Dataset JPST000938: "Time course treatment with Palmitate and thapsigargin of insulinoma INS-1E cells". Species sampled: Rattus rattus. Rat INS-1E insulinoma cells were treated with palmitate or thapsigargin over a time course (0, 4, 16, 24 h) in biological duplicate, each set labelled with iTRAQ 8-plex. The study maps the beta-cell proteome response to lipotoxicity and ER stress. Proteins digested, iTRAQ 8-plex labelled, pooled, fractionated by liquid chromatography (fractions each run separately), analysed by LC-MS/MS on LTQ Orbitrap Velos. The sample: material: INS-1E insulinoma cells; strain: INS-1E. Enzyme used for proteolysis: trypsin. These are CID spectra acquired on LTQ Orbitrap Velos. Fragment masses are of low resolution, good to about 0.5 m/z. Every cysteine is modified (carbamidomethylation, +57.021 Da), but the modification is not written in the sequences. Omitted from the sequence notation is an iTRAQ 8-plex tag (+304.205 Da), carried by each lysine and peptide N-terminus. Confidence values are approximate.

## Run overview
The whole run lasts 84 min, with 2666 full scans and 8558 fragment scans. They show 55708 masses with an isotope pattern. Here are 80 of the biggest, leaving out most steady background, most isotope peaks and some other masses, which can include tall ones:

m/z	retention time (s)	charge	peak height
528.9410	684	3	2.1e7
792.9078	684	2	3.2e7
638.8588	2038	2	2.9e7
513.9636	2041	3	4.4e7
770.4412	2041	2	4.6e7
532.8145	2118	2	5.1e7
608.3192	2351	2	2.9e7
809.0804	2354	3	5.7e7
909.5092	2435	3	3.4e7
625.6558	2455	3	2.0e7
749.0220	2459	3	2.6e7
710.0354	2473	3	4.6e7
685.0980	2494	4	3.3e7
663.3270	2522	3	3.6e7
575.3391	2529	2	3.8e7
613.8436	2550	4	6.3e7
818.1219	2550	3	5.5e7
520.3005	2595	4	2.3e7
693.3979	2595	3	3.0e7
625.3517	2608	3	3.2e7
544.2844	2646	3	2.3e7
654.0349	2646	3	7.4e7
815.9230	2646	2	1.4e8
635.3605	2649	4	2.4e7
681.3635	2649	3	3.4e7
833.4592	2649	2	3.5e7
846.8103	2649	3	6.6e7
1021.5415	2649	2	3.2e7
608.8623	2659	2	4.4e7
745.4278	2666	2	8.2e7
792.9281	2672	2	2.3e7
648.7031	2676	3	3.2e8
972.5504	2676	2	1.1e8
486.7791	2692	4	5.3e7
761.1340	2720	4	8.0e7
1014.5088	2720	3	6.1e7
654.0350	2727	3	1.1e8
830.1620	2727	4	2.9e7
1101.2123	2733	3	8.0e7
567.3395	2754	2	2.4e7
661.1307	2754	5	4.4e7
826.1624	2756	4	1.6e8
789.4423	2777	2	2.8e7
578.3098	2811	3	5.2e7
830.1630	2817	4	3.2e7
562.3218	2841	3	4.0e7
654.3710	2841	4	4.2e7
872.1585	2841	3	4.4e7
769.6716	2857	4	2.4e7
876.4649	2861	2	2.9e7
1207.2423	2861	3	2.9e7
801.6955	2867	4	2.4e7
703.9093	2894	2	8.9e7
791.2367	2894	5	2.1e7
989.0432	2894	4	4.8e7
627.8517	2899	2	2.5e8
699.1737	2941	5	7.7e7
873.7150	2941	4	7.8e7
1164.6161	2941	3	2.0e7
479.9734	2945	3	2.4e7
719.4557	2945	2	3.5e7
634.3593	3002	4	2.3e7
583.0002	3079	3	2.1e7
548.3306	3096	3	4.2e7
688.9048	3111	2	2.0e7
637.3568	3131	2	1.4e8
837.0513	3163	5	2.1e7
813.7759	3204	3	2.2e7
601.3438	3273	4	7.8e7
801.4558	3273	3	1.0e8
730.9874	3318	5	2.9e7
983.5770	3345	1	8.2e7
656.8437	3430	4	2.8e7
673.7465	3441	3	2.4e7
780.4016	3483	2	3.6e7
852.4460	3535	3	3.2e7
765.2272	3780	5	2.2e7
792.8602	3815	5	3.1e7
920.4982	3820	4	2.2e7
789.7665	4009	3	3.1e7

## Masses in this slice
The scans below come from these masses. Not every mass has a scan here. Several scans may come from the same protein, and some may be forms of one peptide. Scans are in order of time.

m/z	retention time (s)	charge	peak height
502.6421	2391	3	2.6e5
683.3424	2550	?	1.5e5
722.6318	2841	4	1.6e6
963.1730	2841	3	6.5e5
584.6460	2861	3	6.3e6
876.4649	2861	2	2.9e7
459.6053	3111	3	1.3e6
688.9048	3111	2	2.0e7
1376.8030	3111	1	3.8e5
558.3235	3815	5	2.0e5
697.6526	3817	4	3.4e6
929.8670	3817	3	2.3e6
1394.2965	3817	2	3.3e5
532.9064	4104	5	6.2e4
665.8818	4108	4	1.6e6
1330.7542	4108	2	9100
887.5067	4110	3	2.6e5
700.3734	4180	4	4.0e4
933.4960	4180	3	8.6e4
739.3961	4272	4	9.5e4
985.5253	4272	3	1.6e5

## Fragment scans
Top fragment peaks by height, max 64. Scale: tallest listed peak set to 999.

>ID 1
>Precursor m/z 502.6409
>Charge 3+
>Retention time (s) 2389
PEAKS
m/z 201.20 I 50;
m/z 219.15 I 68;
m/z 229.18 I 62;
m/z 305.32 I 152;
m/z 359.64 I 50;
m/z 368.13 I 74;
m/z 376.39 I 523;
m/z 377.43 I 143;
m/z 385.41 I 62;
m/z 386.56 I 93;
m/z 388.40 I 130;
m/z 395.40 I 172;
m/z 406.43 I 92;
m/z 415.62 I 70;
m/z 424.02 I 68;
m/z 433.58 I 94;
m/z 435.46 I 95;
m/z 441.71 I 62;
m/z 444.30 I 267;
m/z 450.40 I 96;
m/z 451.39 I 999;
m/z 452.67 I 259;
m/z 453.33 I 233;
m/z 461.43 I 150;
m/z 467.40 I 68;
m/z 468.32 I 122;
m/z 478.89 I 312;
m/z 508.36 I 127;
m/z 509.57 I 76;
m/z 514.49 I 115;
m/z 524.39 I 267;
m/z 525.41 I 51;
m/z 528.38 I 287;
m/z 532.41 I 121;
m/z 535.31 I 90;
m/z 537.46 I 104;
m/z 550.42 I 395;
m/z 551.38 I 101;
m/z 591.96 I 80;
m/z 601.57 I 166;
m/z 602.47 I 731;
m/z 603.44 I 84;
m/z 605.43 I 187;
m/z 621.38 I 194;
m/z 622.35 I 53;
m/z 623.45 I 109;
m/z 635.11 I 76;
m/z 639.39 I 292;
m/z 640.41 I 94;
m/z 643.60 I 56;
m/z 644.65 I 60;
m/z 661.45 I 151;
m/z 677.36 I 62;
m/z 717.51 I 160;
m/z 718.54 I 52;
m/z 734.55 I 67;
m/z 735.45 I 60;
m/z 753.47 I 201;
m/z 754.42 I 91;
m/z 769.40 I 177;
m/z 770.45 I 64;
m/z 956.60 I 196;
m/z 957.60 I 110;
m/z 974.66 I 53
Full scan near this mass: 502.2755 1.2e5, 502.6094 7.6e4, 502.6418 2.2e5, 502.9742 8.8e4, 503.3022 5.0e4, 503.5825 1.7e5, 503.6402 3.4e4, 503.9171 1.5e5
Rank 1: LSPDAIPGK, moderate
Fragment matches:
y1 451.39
b3 602.47
b8(2+) 528.38
y3 605.43
y5(2+) 395.40
b4 717.51
y2 508.36
b3+i 603.44

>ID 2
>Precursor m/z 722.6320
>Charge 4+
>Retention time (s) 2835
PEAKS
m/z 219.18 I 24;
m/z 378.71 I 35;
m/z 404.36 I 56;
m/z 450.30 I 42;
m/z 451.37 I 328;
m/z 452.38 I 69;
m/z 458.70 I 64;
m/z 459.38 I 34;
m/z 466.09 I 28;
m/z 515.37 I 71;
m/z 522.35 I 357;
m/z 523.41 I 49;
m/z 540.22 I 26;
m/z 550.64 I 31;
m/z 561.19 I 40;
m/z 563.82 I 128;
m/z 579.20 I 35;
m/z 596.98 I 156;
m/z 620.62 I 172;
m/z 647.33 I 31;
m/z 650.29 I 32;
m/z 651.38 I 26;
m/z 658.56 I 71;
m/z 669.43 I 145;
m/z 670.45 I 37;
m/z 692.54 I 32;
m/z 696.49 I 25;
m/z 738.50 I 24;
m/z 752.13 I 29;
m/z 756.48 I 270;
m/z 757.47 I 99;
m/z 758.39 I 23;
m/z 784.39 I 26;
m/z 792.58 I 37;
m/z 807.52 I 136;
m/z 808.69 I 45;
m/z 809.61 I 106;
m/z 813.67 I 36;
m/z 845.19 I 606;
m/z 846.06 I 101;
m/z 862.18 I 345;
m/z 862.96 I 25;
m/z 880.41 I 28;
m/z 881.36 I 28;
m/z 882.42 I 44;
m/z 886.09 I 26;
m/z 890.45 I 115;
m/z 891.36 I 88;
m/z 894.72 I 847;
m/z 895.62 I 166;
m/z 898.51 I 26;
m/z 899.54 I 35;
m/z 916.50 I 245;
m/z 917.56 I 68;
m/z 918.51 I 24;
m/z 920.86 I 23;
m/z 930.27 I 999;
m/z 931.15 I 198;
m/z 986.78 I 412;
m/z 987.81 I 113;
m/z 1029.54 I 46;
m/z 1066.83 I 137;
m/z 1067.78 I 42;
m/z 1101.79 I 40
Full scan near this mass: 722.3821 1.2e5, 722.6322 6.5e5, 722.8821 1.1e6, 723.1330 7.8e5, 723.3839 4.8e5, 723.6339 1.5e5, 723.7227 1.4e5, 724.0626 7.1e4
Rank 1: TAAVALQEEREDAVALCSM[Oxidation]AK, very high
Fragment matches:
b15(2+) 930.27
b14(2+) 894.72
b13(2+) 845.19
b16(2+) 986.78
y2 522.35
y1 451.37
y4 756.48
y5 916.50
y3 669.43
b17(2+) 1066.83
b12(2+) 809.61
y4+i 757.47
y6(2+) 515.37
y1+i 452.38
y5+i 917.56
y2+i 523.41
y6 1029.54
y3+i 670.45
y4(2+) 378.71
b11(2+) 752.13
y5-18 898.51
y4-18 738.50

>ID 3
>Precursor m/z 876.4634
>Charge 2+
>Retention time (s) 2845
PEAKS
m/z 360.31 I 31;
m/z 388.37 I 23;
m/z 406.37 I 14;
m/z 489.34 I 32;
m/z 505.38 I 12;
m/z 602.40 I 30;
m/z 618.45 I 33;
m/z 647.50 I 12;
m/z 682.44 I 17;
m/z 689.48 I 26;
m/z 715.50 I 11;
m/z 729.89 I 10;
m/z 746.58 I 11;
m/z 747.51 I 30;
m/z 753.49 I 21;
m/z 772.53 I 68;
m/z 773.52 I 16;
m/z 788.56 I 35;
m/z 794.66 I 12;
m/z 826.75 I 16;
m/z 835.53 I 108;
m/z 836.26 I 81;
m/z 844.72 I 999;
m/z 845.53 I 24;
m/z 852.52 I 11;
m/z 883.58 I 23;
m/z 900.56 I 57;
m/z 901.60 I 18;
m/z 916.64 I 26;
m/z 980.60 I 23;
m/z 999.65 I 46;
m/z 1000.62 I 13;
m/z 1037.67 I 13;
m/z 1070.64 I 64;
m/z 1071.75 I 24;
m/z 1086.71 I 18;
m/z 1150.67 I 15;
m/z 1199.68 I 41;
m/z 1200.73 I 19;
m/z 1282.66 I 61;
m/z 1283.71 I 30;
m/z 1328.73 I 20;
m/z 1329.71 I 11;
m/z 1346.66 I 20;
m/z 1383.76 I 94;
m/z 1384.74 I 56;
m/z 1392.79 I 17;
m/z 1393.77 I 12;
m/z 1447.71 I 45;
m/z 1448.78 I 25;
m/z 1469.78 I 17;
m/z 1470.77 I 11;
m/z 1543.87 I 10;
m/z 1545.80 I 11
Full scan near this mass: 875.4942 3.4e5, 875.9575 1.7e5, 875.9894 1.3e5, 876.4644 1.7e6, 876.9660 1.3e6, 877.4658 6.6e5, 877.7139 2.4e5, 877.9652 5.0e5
Rank 1: TM[Oxidation]EAVQGLLEQGR, very high
Fragment matches:
b5-17 835.53
y7 772.53
y10 1070.64
y8 900.56
y9 999.65
y11 1199.68
y4 489.34
y3 360.31
y5 602.40
y10+i 1071.75
y8-17 883.58
b6 980.60
b4 753.49
y12-18 1328.73
y11+i 1200.73
y8+i 901.60
b10 1392.79
b3 682.44
y7+i 773.52
b8 1150.67
b1 406.37
y9+i 1000.62
b10+i 1393.77

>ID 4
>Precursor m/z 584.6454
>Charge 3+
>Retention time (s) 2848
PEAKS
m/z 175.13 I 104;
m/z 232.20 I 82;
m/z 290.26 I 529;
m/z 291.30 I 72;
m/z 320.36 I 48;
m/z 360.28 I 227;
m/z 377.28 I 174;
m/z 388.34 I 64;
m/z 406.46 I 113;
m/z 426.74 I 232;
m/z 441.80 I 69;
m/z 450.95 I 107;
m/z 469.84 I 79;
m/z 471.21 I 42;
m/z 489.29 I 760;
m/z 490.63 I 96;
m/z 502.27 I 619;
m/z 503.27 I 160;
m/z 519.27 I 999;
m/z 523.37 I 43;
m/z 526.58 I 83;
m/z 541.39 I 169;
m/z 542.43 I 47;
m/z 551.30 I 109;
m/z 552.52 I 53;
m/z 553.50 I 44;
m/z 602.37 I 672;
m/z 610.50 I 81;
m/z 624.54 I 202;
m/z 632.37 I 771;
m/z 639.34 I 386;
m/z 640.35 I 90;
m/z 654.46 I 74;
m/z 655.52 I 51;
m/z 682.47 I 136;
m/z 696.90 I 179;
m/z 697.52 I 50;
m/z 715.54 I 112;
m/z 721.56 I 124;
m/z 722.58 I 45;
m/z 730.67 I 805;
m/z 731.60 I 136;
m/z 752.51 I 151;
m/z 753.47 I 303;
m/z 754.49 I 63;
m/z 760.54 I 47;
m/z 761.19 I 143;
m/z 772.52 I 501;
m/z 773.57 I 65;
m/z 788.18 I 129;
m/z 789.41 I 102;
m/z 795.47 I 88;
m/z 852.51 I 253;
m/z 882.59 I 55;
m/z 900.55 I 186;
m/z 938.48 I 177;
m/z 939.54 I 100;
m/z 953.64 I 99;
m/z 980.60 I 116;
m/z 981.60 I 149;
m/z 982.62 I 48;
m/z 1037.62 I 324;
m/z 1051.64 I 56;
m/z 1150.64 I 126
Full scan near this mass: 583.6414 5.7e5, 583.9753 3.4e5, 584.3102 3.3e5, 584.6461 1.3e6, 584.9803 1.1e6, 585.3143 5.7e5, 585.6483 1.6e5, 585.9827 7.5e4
Same neutral mass as scan 3, in a different charge state and at about the same time. Recurring here: that scan's b4, b6, b8, y3, y4, y5, y7 and y8.
Rank 1: TM[Oxidation]EAVQGLLEQGR, very high
Fragment matches:
b7(2+) 519.27
b9(2+) 632.37
y4 489.29
y5 602.37
y7 772.52
b7 1037.62
b4 753.47
b5 852.51
y3 360.28
y8 900.55
b10(2+) 696.90
y9-18 981.60
b11(2+) 761.19
b3 682.47
b8 1150.64
b6 980.60
b1 406.46
y6 715.54
y8(2+) 450.95
y1 175.13
y2 232.20
a3 654.46
y8-18(2+) 441.80
y7+i 773.57
y8-18 882.59
y4-18 471.21

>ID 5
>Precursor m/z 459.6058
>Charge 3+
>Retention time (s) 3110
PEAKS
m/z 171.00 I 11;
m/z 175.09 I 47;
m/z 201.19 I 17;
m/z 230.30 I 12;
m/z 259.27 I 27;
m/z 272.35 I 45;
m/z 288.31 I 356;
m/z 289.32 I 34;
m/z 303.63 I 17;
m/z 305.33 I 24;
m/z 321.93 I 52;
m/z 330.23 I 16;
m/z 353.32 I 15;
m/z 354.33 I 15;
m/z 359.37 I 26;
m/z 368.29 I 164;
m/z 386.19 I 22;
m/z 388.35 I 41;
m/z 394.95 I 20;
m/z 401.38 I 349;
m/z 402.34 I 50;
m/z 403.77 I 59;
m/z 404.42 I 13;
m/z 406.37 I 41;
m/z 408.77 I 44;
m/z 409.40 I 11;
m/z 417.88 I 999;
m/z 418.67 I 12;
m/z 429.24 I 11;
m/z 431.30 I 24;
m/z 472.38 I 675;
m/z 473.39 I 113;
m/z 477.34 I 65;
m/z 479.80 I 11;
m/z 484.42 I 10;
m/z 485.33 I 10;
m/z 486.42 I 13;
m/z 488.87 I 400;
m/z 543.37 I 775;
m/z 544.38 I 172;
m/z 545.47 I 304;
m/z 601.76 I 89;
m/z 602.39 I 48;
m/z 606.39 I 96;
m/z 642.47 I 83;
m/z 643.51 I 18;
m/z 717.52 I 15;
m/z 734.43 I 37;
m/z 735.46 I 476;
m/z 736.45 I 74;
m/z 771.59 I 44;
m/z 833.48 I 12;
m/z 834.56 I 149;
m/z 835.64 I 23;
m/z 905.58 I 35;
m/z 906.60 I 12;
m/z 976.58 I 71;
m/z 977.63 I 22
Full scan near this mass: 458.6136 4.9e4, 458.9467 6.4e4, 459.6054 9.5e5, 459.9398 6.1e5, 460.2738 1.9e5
Rank 1: TAEEVAALIR, very high
Fragment matches:
b5(2+) 417.88
y5 543.37
y4 472.38
b4 735.46
b7(2+) 488.87
y2 288.31
y3 401.38
b8(2+) 545.47
y5+i 544.38
b4(2+) 368.29
b5 834.56
y4+i 473.39
b3 606.39
b9(2+) 601.76
y6 642.47
b4+i 736.45
b7 976.58
b2 477.34
y6(2+) 321.93
y3+i 402.34
y1 175.09
y5(2+) 272.35
b5-18(2+) 408.77
y7 771.59
b1 406.37
b6 905.58
b5+i 835.64
b7+i 977.63
y6+i 643.51
b6+i 906.60

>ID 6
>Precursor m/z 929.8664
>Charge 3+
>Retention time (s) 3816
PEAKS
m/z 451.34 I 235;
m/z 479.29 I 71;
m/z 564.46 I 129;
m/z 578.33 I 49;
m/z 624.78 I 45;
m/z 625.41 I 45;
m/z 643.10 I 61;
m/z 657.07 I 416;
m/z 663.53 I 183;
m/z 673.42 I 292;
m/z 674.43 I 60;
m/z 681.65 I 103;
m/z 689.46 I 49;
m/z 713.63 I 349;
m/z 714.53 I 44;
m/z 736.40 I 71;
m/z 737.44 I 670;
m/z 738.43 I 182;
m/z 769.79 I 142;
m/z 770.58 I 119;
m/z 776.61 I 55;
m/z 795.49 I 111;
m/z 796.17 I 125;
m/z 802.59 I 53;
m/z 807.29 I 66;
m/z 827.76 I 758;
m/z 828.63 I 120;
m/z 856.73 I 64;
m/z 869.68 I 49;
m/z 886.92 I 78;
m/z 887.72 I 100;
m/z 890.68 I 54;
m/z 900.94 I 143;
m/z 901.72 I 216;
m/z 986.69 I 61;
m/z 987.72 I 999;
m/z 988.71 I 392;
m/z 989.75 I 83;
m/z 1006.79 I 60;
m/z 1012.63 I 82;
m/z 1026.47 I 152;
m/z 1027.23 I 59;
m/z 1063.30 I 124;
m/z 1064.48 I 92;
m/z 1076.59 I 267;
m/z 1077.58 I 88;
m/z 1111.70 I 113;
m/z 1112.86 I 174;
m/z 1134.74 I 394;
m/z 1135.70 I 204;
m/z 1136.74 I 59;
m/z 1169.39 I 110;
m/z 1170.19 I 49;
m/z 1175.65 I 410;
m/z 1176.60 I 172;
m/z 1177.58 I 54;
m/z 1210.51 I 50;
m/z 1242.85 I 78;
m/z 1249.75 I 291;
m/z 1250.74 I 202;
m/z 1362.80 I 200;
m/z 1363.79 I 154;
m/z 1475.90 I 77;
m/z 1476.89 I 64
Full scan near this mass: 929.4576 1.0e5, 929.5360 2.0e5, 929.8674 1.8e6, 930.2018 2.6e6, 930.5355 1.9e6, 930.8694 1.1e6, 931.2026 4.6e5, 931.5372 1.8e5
Rank 1: GM[Oxidation]LDPLEVHLLDFPNIVIK, very high
Fragment matches:
y6 987.72
b12(2+) 827.76
b4 737.44
b9(2+) 657.07
b8 1175.65
y7 1134.74
y6+i 988.71
b10(2+) 713.63
y8 1249.75
b7 1076.59
y1 451.34
y7+i 1135.70
y8+i 1250.74
y9 1362.80
y3 663.53
b17(2+) 1112.86
b8+i 1176.60
y9+i 1363.79
y15(2+) 1026.47
b13(2+) 900.94
b11(2+) 769.79
y2 564.46
b16(2+) 1063.30
b18(2+) 1169.39
b7+i 1077.58
y10 1475.90
y11(2+) 807.29
y12(2+) 856.73
y10+i 1476.89
b15(2+) 1006.79
y4 776.61
y5 890.68
y8(2+) 625.41

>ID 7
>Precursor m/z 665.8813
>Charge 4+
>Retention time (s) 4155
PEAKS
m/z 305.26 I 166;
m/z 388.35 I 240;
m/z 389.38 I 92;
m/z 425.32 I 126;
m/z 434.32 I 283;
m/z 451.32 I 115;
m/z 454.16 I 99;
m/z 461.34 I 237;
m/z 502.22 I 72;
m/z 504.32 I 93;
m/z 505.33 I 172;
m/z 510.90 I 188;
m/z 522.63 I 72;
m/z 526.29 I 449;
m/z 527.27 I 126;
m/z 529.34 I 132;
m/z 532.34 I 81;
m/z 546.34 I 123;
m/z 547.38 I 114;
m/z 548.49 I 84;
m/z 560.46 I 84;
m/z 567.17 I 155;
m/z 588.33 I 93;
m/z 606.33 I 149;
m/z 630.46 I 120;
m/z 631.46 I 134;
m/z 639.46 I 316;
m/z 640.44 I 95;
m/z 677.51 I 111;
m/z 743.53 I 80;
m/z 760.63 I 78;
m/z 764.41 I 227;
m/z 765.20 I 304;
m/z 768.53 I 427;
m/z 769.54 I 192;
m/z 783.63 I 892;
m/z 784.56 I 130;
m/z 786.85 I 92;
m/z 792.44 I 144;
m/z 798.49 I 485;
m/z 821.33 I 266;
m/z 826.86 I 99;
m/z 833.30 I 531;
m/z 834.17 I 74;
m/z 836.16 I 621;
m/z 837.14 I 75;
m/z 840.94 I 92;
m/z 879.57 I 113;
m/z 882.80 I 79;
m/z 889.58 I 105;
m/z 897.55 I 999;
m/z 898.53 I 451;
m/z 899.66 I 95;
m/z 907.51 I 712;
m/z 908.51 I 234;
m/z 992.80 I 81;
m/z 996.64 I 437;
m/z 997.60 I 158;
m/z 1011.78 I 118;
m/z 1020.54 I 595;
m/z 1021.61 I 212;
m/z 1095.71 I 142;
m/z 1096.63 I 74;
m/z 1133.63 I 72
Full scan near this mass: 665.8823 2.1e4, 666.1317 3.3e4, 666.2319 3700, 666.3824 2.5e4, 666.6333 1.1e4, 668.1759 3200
Rank 1: EATADDLIKVVEELTRIH, very high
Fragment matches:
y7 897.55
b9(2+) 783.63
b6 907.51
b17(3+) 836.16
b7 1020.54
b10(2+) 833.30
b16(3+) 798.49
y7+i 898.53
y4 526.29
y8 996.64
y6 768.53
y5 639.46
b1 434.32
y11(2+) 821.33
b6+i 908.51
y10(2+) or a5 764.41
b7+i 1021.61
y6+i 769.54
b2 505.33
y8+i 997.60
b3 606.33
b5 792.44
y9 1095.71
y4+i 527.27
y3 425.32
b13(2+) 1011.78
b4 677.51
b6-18 889.58
y5+i 640.44
y14(2+) 992.80
b11(2+) 882.80
y9+i 1096.63
b8 1133.63

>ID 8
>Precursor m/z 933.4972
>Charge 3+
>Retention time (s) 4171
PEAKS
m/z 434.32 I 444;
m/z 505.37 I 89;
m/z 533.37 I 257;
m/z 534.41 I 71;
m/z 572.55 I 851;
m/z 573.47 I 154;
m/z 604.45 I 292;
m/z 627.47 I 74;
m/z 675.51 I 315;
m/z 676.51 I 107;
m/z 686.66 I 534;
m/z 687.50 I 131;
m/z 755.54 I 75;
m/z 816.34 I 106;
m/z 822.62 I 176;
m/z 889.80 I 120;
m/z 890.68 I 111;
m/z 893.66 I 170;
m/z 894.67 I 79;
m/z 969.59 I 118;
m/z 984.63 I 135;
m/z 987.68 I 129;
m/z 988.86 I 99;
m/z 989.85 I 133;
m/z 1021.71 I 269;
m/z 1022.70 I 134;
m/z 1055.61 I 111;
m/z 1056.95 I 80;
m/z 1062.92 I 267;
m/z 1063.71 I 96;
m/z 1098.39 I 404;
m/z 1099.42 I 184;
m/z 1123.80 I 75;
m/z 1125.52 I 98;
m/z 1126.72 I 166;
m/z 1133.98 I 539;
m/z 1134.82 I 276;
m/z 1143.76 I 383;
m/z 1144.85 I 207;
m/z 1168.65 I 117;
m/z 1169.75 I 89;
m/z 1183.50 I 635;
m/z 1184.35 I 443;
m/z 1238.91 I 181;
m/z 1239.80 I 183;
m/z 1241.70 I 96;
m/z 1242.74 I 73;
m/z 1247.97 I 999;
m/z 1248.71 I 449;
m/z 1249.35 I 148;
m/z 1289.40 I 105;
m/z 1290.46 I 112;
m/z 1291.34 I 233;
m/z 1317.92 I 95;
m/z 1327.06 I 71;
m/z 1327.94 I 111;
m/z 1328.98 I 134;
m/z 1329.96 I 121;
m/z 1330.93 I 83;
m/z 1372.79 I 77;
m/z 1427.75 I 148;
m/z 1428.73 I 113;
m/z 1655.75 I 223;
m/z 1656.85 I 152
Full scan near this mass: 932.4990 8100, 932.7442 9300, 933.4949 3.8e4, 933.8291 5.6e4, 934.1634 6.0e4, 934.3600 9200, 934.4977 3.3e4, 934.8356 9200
Rank 1: EVAAFAQFGSDLDAATQQLLSRGV, high
Fragment matches:
y11(2+) 572.55
y23(2+) 1183.50
y22(2+) 1133.98
y13(2+) 686.66
b1 434.32
y21(2+) 1098.39
y11 1143.76
b4 675.51
b3 604.45
b7 1021.71
y20(2+) 1062.92
b2 533.37
y11+i 1144.85
b5 822.62
b6 893.66
y11-17 1126.72
b11 1427.75
y9-17 984.63
b7+i 1022.70
y17(2+) 889.80
b8 1168.65
b11+i 1428.73
b4+i 676.51
y16(2+) 816.34
b8+i 1169.75
a2 505.37
b6+i 894.67
y7-17 755.54
y6-17 627.47
b2+i 534.41

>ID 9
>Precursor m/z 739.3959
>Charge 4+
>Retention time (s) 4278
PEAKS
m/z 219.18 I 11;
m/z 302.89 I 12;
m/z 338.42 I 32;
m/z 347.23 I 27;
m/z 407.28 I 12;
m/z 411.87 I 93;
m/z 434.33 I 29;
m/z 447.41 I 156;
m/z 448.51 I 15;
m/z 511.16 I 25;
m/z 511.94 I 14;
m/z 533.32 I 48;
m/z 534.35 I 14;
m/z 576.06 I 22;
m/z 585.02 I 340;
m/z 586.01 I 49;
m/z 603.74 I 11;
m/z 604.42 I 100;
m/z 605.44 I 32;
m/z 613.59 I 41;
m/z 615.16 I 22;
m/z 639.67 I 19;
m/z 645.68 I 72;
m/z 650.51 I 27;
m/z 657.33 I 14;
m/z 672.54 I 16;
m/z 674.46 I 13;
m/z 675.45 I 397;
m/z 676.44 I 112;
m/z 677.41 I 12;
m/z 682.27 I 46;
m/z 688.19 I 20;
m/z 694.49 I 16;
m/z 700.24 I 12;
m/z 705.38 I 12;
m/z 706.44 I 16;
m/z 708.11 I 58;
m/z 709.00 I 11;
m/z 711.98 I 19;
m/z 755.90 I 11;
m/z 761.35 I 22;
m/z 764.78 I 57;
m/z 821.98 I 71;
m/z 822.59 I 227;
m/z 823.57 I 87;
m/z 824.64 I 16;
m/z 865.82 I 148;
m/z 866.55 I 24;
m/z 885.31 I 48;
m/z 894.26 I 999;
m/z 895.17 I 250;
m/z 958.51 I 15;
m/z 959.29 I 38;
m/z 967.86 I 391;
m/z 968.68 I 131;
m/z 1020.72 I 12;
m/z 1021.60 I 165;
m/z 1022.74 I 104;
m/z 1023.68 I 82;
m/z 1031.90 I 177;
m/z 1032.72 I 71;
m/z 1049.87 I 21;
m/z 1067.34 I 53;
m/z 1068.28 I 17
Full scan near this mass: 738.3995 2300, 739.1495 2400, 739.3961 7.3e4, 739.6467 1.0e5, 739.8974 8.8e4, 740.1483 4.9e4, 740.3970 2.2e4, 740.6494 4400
Against scan 8, the neutral mass is about 156.08 Da heavier. Shared peaks include that scan's b1, b2, b3, b4, b5 and b7. Moved by the same mass, divided by the ion's charge: that scan's y11(2+) to 650.51 (y12(2+) here), y16(2+) to 894.26 (y17(2+) here), y17(2+) to 967.86 (y18(2+) here).
Rank 1: EVAAFAQFGSDLDAATQQLLSRGVR, very high
Fragment matches:
y17(2+) 894.26
b4 675.45
y18(2+) 967.86
b8(2+) 585.02
b5 822.59
y19(2+) 1031.90
b7 1021.60
b6(2+) 447.41
y16(2+) 865.82
b4+i 676.44
b7+i 1022.74
b3 604.42
b5(2+) 411.87
b5+i 823.57
y15(2+) 821.98
y13(2+) 708.11
y20(2+) 1067.34
b2 533.32
b3+i 605.44
b1 434.33
y12(2+) 650.51
b2+i 534.35

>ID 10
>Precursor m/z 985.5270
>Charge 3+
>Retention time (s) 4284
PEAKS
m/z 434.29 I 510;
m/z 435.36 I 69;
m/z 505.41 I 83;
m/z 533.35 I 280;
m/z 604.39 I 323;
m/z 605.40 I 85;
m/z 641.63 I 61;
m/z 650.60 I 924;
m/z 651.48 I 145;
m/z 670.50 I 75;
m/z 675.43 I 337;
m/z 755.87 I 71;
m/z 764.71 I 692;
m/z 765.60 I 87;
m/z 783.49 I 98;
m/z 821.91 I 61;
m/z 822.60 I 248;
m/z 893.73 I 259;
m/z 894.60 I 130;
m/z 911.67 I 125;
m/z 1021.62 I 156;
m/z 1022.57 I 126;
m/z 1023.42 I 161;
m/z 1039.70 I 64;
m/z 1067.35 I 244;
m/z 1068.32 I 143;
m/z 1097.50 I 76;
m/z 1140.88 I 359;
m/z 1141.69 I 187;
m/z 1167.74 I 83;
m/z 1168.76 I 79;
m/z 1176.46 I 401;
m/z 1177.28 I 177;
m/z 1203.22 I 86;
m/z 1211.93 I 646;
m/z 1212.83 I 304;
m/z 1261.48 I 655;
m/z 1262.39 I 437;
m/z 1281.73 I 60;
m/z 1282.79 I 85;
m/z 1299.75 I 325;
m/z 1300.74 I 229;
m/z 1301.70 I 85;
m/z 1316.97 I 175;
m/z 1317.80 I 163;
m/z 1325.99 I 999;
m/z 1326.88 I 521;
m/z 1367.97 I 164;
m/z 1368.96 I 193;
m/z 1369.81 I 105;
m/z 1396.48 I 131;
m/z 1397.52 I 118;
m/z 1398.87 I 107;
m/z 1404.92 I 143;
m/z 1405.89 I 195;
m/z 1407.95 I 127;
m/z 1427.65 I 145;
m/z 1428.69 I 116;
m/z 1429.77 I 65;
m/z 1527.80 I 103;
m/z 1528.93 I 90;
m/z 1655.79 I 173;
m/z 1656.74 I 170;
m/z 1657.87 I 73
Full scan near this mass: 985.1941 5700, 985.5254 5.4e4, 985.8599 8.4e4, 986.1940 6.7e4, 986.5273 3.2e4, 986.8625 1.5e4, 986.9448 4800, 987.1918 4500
The same neutral mass as scan 9, at another charge and at about the same time. Shared peaks include scan 9's b1, b2, b3, b4, b7, y12(2+), y15(2+) and y20(2+).
Rank 1: EVAAFAQFGSDLDAATQQLLSRGVR, high
Fragment matches:
y12(2+) 650.60
y14(2+) 764.71
y24(2+) 1261.48
y23(2+) 1211.93
b1 434.29
y22(2+) 1176.46
y21(2+) 1140.88
b4 675.43
y12 1299.75
b3 604.39
b2 533.35
y20(2+) 1067.35
y12+i 1300.74
b13 1655.79
b13+i 1656.74
b7 1021.62
b11 1427.65
b7+i 1022.57
y8-17 911.67
b11+i 1428.69
y14 1527.80
y7-17 783.49
y14+i 1528.93
y12-17 1282.79
b3+i 605.40
a2 505.41
y6-17 670.50
b1+i 435.36
y9-17 1039.70
y12-18(2+) 641.63
y15(2+) 821.91
y12-18 1281.73

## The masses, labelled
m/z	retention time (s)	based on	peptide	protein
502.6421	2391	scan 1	LSPDAIPGK (uncertain)	Fasn, if the peptide is right
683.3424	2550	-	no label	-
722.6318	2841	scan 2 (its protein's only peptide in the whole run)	TAAVALQEEREDAVALCSM[Oxidation]AK	Acad8 (rests on one peptide)
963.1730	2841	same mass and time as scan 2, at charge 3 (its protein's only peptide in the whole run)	TAAVALQEEREDAVALCSM[Oxidation]AK	Acad8 (rests on one peptide)
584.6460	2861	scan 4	TM[Oxidation]EAVQGLLEQGR	Fasn
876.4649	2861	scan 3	TM[Oxidation]EAVQGLLEQGR	Fasn
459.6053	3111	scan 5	TAEEVAALIR	Prpf8
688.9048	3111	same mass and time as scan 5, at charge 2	TAEEVAALIR	Prpf8
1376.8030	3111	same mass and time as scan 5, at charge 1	TAEEVAALIR	Prpf8
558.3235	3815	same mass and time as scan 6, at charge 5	GM[Oxidation]LDPLEVHLLDFPNIVIK	Prpf8
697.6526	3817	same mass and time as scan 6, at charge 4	GM[Oxidation]LDPLEVHLLDFPNIVIK	Prpf8
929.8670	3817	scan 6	GM[Oxidation]LDPLEVHLLDFPNIVIK	Prpf8
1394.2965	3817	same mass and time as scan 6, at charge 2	GM[Oxidation]LDPLEVHLLDFPNIVIK	Prpf8
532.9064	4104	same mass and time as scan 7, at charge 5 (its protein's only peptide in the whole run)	EATADDLIKVVEELTRIH	Ddb1 (rests on one peptide)
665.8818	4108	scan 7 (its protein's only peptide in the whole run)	EATADDLIKVVEELTRIH	Ddb1 (rests on one peptide)
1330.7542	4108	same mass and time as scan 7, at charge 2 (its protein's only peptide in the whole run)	EATADDLIKVVEELTRIH	Ddb1 (rests on one peptide)
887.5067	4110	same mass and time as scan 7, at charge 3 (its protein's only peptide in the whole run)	EATADDLIKVVEELTRIH	Ddb1 (rests on one peptide)
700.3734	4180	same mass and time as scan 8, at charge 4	EVAAFAQFGSDLDAATQQLLSRGV	Atp5f1a
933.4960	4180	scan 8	EVAAFAQFGSDLDAATQQLLSRGV	Atp5f1a
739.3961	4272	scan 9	EVAAFAQFGSDLDAATQQLLSRGVR	Atp5f1a
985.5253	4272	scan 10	EVAAFAQFGSDLDAATQQLLSRGVR	Atp5f1a

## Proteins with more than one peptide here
- Scans 5 and 6: 2 peptides of Pre-mRNA-processing-splicing factor 8 (Prpf8, G3V6H2, Rattus norvegicus). These scans cover residues 1841-1850 and 1867-1885 of its 2335 residues.
- Scans 8, 9 and 10: 2 peptides of ATP synthase F(1) complex subunit alpha, mitochondrial (Atp5f1a, P15999, Rattus norvegicus). These scans cover residues 442-466 of its 553 residues.